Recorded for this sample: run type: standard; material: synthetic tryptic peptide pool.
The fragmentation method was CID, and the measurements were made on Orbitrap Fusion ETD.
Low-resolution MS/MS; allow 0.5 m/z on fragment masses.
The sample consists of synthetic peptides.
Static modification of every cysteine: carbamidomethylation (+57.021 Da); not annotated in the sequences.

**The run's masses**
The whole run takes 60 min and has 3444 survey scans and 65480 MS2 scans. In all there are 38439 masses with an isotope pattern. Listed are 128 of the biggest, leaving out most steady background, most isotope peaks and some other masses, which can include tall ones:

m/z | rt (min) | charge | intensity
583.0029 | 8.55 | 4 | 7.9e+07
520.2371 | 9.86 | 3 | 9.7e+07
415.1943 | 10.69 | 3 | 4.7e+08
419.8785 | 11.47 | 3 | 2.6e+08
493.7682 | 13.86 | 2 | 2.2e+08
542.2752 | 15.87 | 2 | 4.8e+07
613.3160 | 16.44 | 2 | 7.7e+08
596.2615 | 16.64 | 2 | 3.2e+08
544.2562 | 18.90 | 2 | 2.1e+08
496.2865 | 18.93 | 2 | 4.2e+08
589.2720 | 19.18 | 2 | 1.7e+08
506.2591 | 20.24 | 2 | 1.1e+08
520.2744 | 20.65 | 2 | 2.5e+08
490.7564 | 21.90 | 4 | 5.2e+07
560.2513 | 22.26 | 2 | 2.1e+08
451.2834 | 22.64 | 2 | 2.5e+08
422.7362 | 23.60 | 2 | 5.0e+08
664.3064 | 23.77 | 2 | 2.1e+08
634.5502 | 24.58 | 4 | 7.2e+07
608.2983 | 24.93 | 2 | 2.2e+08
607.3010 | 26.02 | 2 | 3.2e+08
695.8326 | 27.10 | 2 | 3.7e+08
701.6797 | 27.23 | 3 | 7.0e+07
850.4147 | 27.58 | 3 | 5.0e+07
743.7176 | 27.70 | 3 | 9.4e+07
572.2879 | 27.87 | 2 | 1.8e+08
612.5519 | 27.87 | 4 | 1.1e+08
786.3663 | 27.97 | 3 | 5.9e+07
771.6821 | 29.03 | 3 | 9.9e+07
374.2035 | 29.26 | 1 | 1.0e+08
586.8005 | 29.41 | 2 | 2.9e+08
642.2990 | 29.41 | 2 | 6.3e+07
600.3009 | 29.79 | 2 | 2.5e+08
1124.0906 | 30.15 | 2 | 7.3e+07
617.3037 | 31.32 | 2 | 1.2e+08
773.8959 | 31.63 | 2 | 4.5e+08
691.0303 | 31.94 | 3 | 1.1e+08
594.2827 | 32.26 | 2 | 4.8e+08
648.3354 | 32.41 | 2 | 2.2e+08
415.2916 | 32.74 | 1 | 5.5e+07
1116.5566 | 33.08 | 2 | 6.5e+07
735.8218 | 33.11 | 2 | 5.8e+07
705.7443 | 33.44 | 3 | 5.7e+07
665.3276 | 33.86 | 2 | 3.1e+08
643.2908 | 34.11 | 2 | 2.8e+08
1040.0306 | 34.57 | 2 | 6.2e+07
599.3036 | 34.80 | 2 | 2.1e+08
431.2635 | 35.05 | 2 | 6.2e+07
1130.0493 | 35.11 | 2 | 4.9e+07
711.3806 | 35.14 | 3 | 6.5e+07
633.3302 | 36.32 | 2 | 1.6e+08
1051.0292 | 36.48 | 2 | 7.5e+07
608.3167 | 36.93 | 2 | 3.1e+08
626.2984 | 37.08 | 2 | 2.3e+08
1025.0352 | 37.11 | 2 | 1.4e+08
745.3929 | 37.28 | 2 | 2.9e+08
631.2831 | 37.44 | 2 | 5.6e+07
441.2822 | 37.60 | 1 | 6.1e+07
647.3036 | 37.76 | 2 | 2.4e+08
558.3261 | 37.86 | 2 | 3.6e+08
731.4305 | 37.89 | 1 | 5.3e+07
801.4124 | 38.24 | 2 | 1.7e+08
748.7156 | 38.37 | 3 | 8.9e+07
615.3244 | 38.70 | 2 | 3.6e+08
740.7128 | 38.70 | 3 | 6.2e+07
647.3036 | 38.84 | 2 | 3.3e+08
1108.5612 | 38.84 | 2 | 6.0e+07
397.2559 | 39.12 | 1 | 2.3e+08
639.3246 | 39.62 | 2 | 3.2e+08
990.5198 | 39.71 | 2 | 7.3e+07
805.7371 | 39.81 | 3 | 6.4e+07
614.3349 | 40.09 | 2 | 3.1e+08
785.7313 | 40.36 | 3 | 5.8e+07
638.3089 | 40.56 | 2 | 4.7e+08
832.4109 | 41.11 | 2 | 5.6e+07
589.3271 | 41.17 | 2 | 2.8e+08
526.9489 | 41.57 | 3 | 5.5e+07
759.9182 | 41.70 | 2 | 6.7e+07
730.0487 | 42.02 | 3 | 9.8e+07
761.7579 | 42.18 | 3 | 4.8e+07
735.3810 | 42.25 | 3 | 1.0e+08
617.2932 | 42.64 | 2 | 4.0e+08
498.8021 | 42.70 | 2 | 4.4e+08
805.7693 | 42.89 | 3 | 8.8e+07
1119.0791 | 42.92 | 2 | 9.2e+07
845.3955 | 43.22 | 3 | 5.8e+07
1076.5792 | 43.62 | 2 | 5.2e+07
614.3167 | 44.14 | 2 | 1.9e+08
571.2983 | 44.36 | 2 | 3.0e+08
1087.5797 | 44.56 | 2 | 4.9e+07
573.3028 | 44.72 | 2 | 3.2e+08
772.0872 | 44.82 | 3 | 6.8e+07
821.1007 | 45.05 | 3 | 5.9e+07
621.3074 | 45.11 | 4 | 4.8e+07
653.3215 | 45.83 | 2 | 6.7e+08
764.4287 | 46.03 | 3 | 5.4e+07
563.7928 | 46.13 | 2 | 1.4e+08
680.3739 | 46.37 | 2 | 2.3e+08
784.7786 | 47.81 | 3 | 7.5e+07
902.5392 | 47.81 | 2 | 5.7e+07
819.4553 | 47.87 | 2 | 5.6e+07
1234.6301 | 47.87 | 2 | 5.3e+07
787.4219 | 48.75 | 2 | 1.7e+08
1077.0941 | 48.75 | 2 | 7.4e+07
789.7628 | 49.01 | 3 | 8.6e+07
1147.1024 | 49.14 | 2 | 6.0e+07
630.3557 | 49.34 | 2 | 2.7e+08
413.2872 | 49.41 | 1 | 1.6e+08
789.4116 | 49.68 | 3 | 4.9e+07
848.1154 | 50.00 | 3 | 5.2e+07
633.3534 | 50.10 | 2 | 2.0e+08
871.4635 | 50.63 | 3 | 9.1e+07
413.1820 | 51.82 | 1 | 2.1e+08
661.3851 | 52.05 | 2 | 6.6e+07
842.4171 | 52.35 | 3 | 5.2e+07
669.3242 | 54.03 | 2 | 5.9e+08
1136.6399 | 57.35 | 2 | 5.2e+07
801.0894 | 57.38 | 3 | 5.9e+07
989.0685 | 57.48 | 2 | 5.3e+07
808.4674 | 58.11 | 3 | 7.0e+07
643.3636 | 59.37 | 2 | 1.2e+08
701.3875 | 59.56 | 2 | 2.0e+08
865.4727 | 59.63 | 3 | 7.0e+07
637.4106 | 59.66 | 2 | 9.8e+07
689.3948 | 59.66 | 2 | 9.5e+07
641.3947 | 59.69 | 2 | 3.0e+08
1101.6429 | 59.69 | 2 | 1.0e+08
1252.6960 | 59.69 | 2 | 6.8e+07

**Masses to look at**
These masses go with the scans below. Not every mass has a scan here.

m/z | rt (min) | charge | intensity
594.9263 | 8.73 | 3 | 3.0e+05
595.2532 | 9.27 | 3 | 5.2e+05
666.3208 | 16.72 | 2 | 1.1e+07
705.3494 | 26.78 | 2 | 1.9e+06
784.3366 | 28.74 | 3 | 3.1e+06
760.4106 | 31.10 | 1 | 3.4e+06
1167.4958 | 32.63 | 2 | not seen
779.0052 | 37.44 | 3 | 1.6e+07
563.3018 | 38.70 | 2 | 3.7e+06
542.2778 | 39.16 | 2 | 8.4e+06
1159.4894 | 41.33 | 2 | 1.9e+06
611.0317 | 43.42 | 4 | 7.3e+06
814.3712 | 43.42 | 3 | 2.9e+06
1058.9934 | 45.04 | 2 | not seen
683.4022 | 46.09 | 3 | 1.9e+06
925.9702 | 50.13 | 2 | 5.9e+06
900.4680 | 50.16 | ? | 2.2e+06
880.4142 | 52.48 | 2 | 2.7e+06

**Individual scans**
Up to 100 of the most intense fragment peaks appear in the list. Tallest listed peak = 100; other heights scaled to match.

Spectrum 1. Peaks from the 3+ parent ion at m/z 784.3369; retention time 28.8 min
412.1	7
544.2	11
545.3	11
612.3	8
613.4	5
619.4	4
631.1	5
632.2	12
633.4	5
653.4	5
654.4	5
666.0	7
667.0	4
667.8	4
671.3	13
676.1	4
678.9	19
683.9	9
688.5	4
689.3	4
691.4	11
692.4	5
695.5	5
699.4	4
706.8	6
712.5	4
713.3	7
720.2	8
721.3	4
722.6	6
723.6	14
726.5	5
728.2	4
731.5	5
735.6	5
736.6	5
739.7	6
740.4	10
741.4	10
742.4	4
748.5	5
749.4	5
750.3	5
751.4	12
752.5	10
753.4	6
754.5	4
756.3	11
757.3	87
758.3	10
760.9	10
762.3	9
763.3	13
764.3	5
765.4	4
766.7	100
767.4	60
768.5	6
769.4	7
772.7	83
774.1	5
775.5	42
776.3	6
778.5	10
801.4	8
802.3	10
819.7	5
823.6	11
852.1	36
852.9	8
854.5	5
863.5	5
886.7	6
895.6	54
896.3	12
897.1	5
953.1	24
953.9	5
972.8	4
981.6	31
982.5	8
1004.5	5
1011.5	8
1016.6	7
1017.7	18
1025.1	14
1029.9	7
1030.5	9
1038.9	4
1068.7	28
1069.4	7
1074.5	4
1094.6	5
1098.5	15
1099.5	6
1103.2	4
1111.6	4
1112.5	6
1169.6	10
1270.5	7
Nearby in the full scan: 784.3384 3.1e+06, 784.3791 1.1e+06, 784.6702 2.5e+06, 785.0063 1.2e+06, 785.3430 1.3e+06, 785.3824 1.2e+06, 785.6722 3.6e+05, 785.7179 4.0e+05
Best hit: QSSSGDSGISDAM(ox)EELEEAHQK - almost certain, 99%
Peak assignments:
mz,ion
412.1,y(3)
544.2,b(6)-H2O
545.3,b(6)-NH3
612.3,y(5)
632.2,b(7)-NH3
633.4,b(7)-NH3 isotope
683.9,y(19)+++
723.6,y(12)++
740.4,b(15)-H2O++
766.7,y(13)++
778.5,parent-H2O+++
801.4,b(9)-H2O
802.3,b(9)-NH3
823.6,y(14)++
852.1,y(15)++
854.5,y(7)
895.6,y(16)++
953.1,y(17)++
981.6,y(18)++
1025.1,y(19)++
1068.7,y(20)++
1112.5,y(9)

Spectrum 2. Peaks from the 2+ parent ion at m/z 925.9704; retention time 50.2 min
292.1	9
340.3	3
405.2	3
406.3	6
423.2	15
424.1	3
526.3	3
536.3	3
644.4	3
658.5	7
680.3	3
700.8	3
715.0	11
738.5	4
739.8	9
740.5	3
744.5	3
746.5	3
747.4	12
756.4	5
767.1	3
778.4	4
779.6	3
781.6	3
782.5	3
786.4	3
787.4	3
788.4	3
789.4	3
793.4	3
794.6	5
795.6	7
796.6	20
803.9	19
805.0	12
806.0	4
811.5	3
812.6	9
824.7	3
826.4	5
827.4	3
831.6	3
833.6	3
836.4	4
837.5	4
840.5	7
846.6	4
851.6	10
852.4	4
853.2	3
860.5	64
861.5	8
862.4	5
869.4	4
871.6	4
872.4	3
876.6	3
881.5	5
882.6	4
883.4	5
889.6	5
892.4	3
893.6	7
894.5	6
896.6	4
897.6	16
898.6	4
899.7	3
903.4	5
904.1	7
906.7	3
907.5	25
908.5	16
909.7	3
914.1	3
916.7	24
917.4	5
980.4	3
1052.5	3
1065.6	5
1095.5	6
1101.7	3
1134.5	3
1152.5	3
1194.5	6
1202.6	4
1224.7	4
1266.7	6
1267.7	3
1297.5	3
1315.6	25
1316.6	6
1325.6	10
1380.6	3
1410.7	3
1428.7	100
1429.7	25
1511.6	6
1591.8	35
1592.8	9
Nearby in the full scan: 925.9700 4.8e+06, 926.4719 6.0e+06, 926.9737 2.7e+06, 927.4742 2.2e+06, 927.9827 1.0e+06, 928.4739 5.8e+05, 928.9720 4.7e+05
Best hit: ILIWTEDGHSYIYQL - almost certain, 99%
Peak assignments:
mz,ion
340.3,b(3)
405.2,y(3)-H2O
423.2,y(3)
424.1,y(3) isotope
526.3,b(4)
536.3,y(4)
715.0,b(12)++
738.5,b(6)-H2O
747.4,y(12)-H2O++
756.4,b(6)
786.4,y(6)
796.6,b(13)++
803.9,y(13)-H2O++
851.6,b(14)-H2O++
860.5,b(14)++ or y(14)-H2O++
869.4,y(14)++
916.7,parent-H2O++
980.4,y(8)
1065.6,b(9)
1095.5,y(9)
1134.5,b(10)-H2O
1152.5,b(10)
1297.5,b(11)-H2O
1315.6,b(11)
1316.6,b(11) isotope
1325.6,y(11)
1410.7,b(12)-H2O
1428.7,b(12)
1429.7,b(12) isotope
1511.6,y(12)
1591.8,b(13)
1592.8,b(13) isotope

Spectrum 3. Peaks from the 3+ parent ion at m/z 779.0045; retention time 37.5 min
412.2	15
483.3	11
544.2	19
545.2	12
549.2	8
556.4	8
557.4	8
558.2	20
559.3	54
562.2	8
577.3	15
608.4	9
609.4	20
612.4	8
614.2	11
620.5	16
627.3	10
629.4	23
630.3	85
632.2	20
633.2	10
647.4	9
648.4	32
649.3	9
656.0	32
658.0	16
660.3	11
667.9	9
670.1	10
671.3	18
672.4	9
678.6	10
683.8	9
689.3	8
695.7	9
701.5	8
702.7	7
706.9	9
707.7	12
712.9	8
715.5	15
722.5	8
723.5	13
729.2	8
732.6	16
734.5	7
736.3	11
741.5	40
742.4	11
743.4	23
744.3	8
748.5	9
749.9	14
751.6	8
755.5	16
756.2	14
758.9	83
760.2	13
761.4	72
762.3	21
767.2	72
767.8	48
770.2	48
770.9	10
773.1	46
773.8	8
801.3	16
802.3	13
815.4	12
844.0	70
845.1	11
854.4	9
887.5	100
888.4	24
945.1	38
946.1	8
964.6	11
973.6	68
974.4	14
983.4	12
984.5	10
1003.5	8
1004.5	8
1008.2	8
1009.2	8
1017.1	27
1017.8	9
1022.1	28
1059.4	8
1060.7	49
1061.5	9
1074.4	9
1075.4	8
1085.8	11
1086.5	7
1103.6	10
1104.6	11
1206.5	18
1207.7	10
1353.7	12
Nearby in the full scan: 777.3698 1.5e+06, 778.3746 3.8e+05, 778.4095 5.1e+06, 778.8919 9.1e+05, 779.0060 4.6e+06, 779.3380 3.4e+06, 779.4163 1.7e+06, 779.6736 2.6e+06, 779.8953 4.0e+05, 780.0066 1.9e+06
Compared with scan 1, this peptide measures about 16.00 Da lighter. Shared peaks include scan 1's y(3) and y(7). Shifted by that mass, divided by the ion's charge: scan 1's y(12)++ to 715.5, y(13)++ to 758.9, y(14)++ to 815.4, y(15)++ to 844.0, y(16)++ to 887.5.
Best hit: QSSSGDSGISDAMEELEEAHQK - almost certain, 99%
Peak assignments:
mz,ion
412.2,y(3)
483.3,y(4)
544.2,b(6)-H2O or y(14)+++
562.2,b(6)
630.3,y(17)+++
632.2,b(7)-NH3
633.2,b(7)-NH3 isotope
658.0,y(11)++
715.5,y(12)++
741.5,y(6) or b(15)++
758.9,y(13)++
773.1,parent-H2O+++
815.4,y(14)++
844.0,y(15)++
854.4,y(7)
887.5,y(16)++
945.1,y(17)++
973.6,y(18)++
983.4,y(8)
1017.1,y(19)++
1060.7,y(20)++

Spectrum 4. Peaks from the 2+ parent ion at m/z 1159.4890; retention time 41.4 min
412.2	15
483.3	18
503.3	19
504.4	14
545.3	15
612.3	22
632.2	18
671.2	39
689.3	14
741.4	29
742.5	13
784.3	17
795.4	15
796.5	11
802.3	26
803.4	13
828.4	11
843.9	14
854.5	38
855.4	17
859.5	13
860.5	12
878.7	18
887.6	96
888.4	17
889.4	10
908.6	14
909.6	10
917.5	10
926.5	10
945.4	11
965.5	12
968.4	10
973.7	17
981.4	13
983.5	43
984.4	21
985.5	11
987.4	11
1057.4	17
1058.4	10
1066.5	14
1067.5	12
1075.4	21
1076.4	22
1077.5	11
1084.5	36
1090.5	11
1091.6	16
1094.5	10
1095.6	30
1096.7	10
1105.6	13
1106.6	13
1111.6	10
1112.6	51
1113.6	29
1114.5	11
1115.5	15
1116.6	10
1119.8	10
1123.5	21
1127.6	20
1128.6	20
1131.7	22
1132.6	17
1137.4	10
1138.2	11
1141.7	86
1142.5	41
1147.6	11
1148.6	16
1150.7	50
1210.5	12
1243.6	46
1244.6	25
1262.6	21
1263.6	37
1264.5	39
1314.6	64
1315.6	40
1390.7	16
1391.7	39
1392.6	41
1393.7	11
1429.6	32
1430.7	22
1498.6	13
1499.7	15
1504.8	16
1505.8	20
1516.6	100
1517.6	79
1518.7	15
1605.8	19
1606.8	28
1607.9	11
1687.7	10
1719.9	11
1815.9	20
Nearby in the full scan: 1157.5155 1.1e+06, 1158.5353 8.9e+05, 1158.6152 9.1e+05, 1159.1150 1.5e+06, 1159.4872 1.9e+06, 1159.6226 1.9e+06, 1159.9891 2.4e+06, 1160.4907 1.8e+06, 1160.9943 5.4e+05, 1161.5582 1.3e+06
Relative to scan 3, this peptide measures about 17.03 Da lighter. The peaks in common include scan 3's y(4), y(7), y(8), y(15)++ and y(16)++. Moved by the same mass: that scan's b(6) to 545.3.
Best hit: (pyro)-QSSSGDSGISDAMEELEEAHQK - almost certain, 99%
Peak assignments:
mz,ion
412.2,y(3) or b(5)-H2O
483.3,y(4)
545.3,b(6)
612.3,y(5)
632.2,b(7)
671.2,b(8)-H2O
689.3,b(8)
741.4,y(6)
742.5,y(6) isotope
784.3,b(9)-H2O
802.3,b(9)
803.4,b(9) isotope
843.9,y(15)++
854.5,y(7)
855.4,y(7) isotope
887.6,y(16)++
889.4,b(10)
965.5,y(8)-H2O
983.5,y(8)
984.4,y(8) isotope
987.4,b(11)-NH3
1057.4,b(12)-H2O
1058.4,b(12)-H2O isotope
1075.4,b(12)
1112.6,y(9)
1113.6,y(9) isotope
1150.7,parent-H2O++
1243.6,y(10)
1244.6,y(10) isotope
1314.6,y(11)
1315.6,y(11) isotope
1429.6,y(12)
1430.7,y(12) isotope
1516.6,y(13)
1517.6,y(13) isotope

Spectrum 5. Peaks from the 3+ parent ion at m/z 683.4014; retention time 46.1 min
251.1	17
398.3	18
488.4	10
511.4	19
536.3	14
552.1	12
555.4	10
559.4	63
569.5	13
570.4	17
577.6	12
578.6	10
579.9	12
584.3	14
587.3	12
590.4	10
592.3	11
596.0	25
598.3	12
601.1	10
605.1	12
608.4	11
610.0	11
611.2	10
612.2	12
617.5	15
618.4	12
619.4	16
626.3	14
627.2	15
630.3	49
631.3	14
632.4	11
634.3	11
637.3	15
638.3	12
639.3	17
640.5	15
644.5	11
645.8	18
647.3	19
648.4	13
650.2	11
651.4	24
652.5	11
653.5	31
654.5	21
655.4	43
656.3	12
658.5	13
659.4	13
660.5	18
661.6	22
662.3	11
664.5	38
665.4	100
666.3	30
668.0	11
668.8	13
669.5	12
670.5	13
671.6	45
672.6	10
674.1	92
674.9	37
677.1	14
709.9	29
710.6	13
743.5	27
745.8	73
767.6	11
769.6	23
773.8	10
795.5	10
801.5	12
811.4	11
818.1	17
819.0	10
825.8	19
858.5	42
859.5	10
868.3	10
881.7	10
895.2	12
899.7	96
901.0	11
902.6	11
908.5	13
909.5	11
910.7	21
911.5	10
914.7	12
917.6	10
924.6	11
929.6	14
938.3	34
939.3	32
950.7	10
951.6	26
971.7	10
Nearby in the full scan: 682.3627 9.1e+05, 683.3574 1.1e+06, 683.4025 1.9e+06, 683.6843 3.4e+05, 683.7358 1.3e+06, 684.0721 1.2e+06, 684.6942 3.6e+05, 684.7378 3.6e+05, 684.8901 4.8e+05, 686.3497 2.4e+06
Best hit: LHFLPKLEVLDLAGNQLK - almost certain, 99%
Peak assignments:
mz,ion
251.1,b(2)
398.3,b(3)
511.4,b(4)
559.4,y(5)
596.0,b(10)++
608.4,b(5)
630.3,y(6)
631.3,y(6) isotope
653.5,b(11)++
709.9,b(12)++
743.5,y(7)
745.8,b(13)++
769.6,y(14)++
858.5,y(8)
859.5,y(8) isotope
895.2,b(16)++
899.7,y(16)++
951.6,b(17)++
971.7,y(9)

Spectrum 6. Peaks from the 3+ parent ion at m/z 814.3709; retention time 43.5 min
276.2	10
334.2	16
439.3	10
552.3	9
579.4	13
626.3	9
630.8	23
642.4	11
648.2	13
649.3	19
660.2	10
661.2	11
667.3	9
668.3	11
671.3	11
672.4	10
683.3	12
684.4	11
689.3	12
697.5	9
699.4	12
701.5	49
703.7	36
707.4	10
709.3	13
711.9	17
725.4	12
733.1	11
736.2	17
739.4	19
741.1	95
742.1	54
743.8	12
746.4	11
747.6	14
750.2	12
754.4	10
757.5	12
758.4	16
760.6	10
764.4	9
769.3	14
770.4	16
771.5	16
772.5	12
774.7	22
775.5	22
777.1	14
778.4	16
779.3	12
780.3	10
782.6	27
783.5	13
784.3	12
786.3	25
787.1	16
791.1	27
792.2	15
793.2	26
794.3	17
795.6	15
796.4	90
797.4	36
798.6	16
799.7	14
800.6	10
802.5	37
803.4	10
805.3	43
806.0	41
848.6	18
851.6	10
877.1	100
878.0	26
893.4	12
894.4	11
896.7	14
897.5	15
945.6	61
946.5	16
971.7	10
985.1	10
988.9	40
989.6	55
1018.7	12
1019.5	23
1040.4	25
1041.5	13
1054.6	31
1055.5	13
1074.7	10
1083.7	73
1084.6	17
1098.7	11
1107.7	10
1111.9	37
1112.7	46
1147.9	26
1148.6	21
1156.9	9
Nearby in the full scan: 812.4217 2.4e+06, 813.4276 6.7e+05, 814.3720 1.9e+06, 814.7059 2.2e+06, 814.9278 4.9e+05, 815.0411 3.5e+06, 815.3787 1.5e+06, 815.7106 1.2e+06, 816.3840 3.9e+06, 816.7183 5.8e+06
Best hit: AFDMSHGFFPREPICPFEEK - almost certain, 99%
Peak assignments:
mz,ion
276.2,y(2)
334.2,b(3)
552.3,y(4) or b(5)
649.3,y(5)
671.3,b(6)-H2O
689.3,b(6)
701.5,y(11)++
703.7,y(17)+++
711.9,b(12)++
746.4,b(7)
760.6,b(13)++
848.6,y(13)++
877.1,y(14)++
893.4,b(8)
945.6,y(15)++ or b(16)++
988.9,y(16)++
1019.5,y(8)
1040.4,b(9)
1041.5,b(9) isotope
1054.6,y(17)++
1083.7,b(18)++
1111.9,y(18)++
1148.6,y(9)

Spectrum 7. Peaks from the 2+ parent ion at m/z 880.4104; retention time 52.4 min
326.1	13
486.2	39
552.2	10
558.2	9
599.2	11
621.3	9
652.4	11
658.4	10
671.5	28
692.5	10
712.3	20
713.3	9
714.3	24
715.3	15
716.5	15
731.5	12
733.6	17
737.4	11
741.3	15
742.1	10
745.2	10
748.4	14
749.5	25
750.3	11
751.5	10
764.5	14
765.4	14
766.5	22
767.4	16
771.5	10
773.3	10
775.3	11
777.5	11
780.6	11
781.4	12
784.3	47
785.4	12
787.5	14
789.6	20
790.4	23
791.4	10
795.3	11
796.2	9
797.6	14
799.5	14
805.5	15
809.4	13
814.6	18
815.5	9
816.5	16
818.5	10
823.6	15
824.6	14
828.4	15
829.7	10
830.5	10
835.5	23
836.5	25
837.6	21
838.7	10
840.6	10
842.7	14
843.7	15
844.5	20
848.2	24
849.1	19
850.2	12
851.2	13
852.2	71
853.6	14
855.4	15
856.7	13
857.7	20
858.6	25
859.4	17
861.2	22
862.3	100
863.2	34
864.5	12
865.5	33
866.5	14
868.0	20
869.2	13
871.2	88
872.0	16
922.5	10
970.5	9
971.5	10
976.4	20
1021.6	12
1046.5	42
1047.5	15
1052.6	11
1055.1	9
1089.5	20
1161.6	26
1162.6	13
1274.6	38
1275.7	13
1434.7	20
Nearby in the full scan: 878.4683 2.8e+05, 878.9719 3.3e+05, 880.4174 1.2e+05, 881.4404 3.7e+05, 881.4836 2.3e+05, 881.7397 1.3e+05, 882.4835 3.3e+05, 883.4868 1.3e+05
Best hit: SVHAYILVYDICCF - almost certain, 99%
Peak assignments:
mz,ion
326.1,y(2)
486.2,y(3)
558.2,b(5)
599.2,y(4)
671.5,b(6)
714.3,y(5)
784.3,b(7)
785.4,b(7) isotope
787.5,y(12)++
865.5,b(8)-H2O
866.5,b(8)-H2O isotope
871.2,parent-H2O++
976.4,y(7)
1046.5,b(9)
1047.5,b(9) isotope
1089.5,y(8)
1161.6,b(10)
1162.6,b(10) isotope
1274.6,b(11)
1275.7,b(11) isotope
1434.7,b(12)

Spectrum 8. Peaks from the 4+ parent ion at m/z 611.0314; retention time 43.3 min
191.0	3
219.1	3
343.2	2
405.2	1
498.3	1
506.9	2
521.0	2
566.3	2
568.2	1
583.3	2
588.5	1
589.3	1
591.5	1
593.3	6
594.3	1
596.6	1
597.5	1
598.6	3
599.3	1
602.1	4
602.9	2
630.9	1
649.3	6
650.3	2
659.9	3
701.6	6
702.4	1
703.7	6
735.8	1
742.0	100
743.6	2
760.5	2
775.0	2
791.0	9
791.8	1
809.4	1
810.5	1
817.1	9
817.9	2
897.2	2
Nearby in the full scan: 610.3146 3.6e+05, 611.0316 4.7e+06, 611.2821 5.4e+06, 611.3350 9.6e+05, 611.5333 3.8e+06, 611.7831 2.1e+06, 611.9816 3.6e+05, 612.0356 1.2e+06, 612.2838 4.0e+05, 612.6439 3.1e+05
Best hit: AFDMSHGFFPREPICPFEEK - almost certain, 99%
Peak assignments:
mz,ion
191.0,a(2)
219.1,b(2)
598.6,b(15)+++
649.3,y(5)
650.3,y(5) isotope
659.9,y(16)+++
701.6,y(11)++
742.0,y(18)+++
791.0,y(19)+++
817.1,b(14)++

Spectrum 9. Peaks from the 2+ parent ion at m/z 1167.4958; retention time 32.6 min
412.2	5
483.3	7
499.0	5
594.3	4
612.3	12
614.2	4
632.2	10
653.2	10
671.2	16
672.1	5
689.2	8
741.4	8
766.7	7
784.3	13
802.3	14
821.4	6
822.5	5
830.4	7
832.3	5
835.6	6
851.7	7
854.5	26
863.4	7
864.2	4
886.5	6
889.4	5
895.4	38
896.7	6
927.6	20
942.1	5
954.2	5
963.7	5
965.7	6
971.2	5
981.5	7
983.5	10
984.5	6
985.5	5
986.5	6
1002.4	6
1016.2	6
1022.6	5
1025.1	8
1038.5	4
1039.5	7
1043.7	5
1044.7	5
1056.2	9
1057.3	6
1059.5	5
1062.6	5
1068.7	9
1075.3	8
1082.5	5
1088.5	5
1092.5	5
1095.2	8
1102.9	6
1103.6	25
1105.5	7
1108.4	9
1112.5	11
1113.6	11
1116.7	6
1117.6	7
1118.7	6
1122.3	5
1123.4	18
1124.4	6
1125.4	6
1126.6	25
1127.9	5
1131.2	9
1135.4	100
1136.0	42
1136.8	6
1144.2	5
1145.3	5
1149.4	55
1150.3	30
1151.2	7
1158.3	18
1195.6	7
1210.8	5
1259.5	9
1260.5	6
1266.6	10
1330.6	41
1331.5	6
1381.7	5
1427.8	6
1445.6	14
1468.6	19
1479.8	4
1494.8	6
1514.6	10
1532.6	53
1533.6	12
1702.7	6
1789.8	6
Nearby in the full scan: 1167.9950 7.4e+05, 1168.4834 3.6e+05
Relative to scan 4, this peptide measures about 16.01 Da heavier. The peaks in common include scan 4's b(10), b(12), y(4), y(5), y(6), y(7), y(8) and y(9). Shifted by that mass, divided by the ion's charge: scan 4's y(10) to 1259.5, y(11) to 1330.6, y(12) to 1445.6, y(13) to 1532.6, y(16)++ to 895.4.
Best hit: (pyro)-QSSSGDSGISDAM(ox)EELEEAHQK - highly likely, 90%
Peak assignments:
mz,ion
483.3,y(4)
594.3,y(5)-H2O
612.3,y(5)
614.2,b(7)-H2O
632.2,b(7)
671.2,b(8)-H2O
689.2,b(8)
741.4,y(6)
784.3,b(9)-H2O
802.3,b(9)
854.5,y(7)
889.4,b(10)
895.4,y(16)++
981.5,y(18)++
983.5,y(8)
984.5,y(8) isotope
1025.1,y(19)++
1068.7,y(20)++
1075.3,b(12)
1112.5,y(9)
1158.3,parent-H2O++
1259.5,y(10)
1260.5,y(10) isotope
1330.6,y(11)
1331.5,y(11) isotope
1445.6,y(12)
1514.6,y(13)-H2O
1532.6,y(13)
1533.6,y(13) isotope
1702.7,y(15)
1789.8,y(16)

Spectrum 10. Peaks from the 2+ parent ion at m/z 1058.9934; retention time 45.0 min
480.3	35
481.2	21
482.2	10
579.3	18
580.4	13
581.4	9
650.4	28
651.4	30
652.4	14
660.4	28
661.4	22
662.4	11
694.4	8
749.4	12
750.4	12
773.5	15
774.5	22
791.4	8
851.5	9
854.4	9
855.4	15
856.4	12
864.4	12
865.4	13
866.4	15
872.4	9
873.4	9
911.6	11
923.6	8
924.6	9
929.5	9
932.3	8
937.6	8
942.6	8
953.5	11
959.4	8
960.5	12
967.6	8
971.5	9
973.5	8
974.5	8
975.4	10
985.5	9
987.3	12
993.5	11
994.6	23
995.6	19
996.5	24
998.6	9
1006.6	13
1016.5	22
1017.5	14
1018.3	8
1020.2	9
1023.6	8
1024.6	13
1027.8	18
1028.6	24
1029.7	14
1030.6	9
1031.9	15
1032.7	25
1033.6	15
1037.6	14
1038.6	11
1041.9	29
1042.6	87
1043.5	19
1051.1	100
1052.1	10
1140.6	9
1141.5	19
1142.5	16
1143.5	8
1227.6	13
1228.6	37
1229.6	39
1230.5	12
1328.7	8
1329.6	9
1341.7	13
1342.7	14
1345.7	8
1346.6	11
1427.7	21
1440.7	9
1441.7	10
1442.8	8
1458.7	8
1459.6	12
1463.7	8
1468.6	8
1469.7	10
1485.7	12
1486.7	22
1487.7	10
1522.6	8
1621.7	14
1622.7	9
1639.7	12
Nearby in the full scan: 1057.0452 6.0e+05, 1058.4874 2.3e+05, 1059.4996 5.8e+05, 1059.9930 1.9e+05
Best hit: QGSSSGEGSLSFEDVAVGFTR - highly likely, 90%
Peak assignments:
mz,ion
480.3,y(4)
579.3,y(5)
650.4,y(6)
749.4,y(7)
864.4,y(8)
872.4,b(10)-H2O
959.4,b(11)-H2O
960.5,b(11)-NH3
993.5,y(9)
1140.6,y(10)
1227.6,y(11)
1427.7,y(13)

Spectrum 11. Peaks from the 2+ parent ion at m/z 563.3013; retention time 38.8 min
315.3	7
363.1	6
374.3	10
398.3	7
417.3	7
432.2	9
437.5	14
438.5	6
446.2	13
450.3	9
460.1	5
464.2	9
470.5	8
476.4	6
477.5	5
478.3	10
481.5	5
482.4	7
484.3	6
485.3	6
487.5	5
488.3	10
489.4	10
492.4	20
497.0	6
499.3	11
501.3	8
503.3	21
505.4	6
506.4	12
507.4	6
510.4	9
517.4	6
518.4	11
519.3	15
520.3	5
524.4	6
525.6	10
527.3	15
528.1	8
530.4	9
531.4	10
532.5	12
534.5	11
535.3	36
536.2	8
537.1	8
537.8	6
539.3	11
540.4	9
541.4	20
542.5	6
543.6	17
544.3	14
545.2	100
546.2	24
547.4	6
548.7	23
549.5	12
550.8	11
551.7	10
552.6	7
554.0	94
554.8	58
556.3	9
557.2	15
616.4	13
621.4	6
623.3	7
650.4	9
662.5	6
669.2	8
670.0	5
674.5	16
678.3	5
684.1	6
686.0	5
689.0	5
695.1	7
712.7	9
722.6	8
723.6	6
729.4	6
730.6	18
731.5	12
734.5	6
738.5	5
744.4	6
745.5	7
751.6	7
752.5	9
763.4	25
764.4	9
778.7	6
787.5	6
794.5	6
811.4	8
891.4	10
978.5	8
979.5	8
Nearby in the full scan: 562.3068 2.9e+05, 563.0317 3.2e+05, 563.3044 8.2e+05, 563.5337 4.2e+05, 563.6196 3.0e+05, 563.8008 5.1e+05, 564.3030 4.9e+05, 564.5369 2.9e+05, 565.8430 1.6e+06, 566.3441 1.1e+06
Best hit: FSQFLENLK - almost certain, 99%
Peak assignments:
mz,ion
363.1,b(3)
374.3,y(3)
485.3,y(4)-H2O
503.3,y(4)
510.4,b(4)
554.0,parent-H2O++
616.4,y(5)
623.3,b(5)
745.5,y(6)-H2O
752.5,b(6)
763.4,y(6)
764.4,y(6) isotope
891.4,y(7)
978.5,y(8)
979.5,b(8)

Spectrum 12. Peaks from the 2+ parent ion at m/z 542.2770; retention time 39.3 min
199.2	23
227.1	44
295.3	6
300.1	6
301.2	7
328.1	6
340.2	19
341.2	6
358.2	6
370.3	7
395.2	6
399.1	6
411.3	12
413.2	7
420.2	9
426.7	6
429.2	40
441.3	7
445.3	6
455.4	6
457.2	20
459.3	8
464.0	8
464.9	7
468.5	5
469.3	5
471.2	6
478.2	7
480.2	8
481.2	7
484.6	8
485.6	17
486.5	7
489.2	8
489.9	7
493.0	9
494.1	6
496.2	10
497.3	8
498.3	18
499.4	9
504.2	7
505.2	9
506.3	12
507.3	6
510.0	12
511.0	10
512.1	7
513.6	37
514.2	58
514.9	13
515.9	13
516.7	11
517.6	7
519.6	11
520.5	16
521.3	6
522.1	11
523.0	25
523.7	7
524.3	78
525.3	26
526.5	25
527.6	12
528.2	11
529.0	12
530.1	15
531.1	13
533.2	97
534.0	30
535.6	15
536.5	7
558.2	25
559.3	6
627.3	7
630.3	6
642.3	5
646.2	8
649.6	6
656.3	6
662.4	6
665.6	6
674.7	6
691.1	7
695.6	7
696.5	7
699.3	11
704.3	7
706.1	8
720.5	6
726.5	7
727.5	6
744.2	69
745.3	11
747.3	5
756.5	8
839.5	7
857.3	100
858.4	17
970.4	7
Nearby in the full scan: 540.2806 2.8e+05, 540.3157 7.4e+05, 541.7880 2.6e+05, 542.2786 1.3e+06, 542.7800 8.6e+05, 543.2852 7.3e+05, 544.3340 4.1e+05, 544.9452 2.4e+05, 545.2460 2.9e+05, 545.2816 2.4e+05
Relative to scan 2, this peptide measures about 767.39 Da lighter. Shared peaks include scan 2's b(3) and b(6). Moved by the same mass: that scan's y(9) to 328.1 (y(3) here), y(11) to 558.2 (y(5) here), y(12) to 744.2 (y(6) here).
Best hit: ILIWTEDGH - almost certain, 99%
Peak assignments:
mz,ion
199.2,a(2)
227.1,b(2)
328.1,y(3)
340.2,b(3)
429.2,y(7)++
457.2,y(4)
498.3,a(4)
533.2,parent-H2O++
558.2,y(5)
559.3,y(5) isotope
627.3,b(5)
744.2,y(6)
745.3,y(6) isotope
756.5,b(6)
857.3,y(7)
858.4,y(7) isotope
970.4,y(8)

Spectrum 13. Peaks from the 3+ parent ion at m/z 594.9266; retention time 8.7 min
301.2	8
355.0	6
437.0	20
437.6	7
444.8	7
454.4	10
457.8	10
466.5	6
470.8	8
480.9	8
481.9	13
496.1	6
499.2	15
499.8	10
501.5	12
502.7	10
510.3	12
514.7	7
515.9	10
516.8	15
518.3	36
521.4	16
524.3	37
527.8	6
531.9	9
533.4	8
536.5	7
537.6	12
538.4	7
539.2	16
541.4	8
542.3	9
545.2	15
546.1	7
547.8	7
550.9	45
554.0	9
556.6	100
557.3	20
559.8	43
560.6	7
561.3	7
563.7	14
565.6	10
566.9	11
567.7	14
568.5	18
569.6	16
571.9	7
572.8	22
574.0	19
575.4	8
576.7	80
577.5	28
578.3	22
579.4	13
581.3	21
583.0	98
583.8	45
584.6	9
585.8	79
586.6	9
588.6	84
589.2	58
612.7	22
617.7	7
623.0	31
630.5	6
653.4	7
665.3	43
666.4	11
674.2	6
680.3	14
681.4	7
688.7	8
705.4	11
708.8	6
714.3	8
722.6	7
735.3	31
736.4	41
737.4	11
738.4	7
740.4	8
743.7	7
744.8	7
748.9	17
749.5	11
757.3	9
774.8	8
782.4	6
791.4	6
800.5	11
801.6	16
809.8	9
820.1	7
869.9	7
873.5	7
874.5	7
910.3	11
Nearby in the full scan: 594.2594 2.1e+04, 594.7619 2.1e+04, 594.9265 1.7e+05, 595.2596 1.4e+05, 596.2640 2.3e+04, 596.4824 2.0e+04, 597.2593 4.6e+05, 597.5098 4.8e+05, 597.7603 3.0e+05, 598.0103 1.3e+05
Best hit: DGNHDNQEHASGISSSK - almost certain, 99%
Peak assignments:
mz,ion
521.4,y(5)
524.3,b(9)++
539.2,b(5)
559.8,b(10)++
589.2,parent-H2O+++
623.0,y(12)++
665.3,y(7)
666.4,y(7) isotope
680.3,y(13)++
736.4,y(8)
737.4,y(8) isotope
748.9,y(14)++
873.5,y(9)
910.3,b(8)

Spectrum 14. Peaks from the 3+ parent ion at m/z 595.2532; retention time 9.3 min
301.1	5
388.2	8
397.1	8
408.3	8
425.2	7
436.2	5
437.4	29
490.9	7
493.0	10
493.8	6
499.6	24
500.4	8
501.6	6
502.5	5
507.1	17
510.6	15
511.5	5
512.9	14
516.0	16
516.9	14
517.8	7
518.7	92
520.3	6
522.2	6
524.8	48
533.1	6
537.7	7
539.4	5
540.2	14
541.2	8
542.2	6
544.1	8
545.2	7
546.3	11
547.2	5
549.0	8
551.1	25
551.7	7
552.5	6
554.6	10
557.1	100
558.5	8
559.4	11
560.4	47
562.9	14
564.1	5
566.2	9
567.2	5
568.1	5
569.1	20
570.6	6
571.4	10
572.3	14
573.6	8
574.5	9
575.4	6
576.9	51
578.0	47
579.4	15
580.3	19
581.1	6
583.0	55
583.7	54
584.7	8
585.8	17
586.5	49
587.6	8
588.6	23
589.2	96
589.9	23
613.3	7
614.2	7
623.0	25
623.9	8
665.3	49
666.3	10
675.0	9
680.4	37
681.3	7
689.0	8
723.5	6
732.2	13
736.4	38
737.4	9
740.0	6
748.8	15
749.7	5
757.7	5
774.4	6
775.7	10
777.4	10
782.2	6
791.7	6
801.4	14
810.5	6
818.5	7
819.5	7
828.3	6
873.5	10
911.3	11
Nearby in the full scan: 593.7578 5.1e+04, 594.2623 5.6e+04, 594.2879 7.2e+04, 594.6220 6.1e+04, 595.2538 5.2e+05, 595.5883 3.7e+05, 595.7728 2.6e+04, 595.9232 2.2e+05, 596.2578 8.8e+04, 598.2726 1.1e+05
Compared with scan 13, this peptide measures about 0.98 Da heavier. The peaks in common include scan 13's y(7), y(8), y(9), y(12)++, y(13)++ and y(14)++.
Best hit: DGN(deam)HDNQEHASGISSSK - highly likely, 95%
Peak assignments:
mz,ion
408.3,y(4)
425.2,b(4)
437.4,y(9)++
524.8,b(9)++
540.2,b(5)
557.1,y(16)+++
560.4,b(10)++
589.2,parent-H2O+++
623.0,y(12)++
665.3,y(7)
666.3,y(7) isotope
680.4,y(13)++
732.2,b(14)++
736.4,y(8)
737.4,y(8) isotope
748.8,y(14)++
775.7,b(15)++
782.2,b(7)
873.5,y(9)
911.3,b(8)

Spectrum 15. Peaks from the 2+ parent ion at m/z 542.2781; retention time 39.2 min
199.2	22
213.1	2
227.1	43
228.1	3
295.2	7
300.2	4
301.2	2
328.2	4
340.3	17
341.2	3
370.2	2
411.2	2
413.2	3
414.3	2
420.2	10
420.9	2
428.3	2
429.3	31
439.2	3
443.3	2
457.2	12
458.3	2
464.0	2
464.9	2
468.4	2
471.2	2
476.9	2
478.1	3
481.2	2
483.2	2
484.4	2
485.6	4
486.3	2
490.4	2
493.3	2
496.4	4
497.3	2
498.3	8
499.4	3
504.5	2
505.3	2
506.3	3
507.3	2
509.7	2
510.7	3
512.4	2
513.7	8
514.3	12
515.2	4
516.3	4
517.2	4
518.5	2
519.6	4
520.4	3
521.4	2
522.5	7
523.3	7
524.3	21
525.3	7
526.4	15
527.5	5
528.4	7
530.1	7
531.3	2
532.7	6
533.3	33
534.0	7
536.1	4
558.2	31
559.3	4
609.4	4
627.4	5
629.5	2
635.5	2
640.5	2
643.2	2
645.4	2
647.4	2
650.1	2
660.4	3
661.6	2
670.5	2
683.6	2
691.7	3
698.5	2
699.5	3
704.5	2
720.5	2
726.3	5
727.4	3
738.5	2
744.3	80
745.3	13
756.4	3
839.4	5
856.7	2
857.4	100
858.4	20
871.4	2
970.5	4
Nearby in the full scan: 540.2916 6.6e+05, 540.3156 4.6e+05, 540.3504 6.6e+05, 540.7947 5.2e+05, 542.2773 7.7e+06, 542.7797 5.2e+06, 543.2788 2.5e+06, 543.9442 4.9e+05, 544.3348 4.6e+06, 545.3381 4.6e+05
The same precursor as scan 12 and at about the same time. Recurring here: that scan's b(6), y(3), y(4), y(5), y(6), y(7), y(7)++ and y(8).
Best hit: ILIWTEDGH - almost certain, 99%
Peak assignments:
mz,ion
199.2,a(2)
213.1,y(2)
227.1,b(2)
328.2,y(3)
340.3,b(3)
420.2,y(7)-H2O++
429.3,y(7)++
439.2,y(4)-H2O
457.2,y(4)
458.3,y(4) isotope
498.3,a(4)
526.4,b(4)
527.5,b(4) isotope
533.3,parent-H2O++
558.2,y(5)
559.3,y(5) isotope
609.4,b(5)-H2O
627.4,b(5)
726.3,y(6)-H2O
744.3,y(6)
745.3,y(6) isotope
756.4,b(6)
839.4,y(7)-H2O
857.4,y(7)
858.4,y(7) isotope
871.4,b(7)
970.5,y(8)

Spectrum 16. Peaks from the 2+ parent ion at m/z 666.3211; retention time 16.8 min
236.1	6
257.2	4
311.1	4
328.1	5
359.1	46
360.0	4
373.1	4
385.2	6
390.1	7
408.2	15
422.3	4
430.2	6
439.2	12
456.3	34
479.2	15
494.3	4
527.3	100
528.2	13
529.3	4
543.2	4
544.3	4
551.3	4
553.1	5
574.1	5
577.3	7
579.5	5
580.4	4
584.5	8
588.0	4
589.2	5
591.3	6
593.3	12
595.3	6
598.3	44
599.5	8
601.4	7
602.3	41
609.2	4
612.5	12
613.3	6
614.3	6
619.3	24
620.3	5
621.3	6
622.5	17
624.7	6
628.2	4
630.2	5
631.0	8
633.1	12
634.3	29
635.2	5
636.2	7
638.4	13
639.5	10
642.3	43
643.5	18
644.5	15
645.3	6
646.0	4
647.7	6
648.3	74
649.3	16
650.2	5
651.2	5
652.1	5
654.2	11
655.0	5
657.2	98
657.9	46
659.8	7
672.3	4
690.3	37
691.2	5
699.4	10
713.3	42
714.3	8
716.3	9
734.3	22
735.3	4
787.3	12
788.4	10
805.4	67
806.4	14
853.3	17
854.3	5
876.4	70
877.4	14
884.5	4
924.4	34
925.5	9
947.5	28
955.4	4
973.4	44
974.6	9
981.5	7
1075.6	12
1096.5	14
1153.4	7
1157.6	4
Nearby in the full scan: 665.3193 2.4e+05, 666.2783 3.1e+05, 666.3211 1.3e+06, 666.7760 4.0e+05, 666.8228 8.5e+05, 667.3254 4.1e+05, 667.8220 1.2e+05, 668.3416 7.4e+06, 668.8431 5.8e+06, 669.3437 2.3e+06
Best hit: GAQQAYDAPAPSR - almost certain, 99%
Peak assignments:
mz,ion
257.2,b(3)
359.1,y(3)
360.0,y(3) isotope
385.2,b(4)
430.2,y(4)
439.2,b(5)-NH3
456.3,b(5)
527.3,y(5)
528.2,y(5) isotope
591.3,a(6)
598.3,y(6)
599.5,y(6) isotope
602.3,y(11)++
619.3,b(6)
620.3,b(6) isotope
657.2,parent-H2O++
713.3,y(7)
714.3,y(7) isotope
716.3,b(7)-H2O
734.3,b(7)
735.3,b(7) isotope
787.3,b(8)-H2O
805.4,b(8)
806.4,b(8) isotope
876.4,y(8)
877.4,y(8) isotope
947.5,y(9)
955.4,b(10)-H2O
973.4,b(10)
974.6,b(10) isotope
1075.6,y(10)
1157.6,b(12)

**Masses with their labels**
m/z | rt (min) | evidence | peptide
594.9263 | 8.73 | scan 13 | DGNHDNQEHASGISSSK
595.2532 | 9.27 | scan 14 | DGN(deam)HDNQEHASGISSSK
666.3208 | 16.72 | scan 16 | GAQQAYDAPAPSR
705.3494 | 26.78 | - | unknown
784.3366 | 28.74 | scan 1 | QSSSGDSGISDAM(ox)EELEEAHQK
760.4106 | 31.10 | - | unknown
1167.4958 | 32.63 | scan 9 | (pyro)-QSSSGDSGISDAM(ox)EELEEAHQK
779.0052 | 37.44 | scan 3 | QSSSGDSGISDAMEELEEAHQK
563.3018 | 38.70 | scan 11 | FSQFLENLK
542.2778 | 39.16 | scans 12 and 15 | ILIWTEDGH
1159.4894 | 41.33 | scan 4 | (pyro)-QSSSGDSGISDAMEELEEAHQK
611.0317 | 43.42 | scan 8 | AFDMSHGFFPREPICPFEEK
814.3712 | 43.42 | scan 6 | AFDMSHGFFPREPICPFEEK
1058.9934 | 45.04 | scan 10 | QGSSSGEGSLSFEDVAVGFTR
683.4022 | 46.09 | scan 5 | LHFLPKLEVLDLAGNQLK
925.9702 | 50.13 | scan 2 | ILIWTEDGHSYIYQL
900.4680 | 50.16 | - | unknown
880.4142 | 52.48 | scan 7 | SVHAYILVYDICCF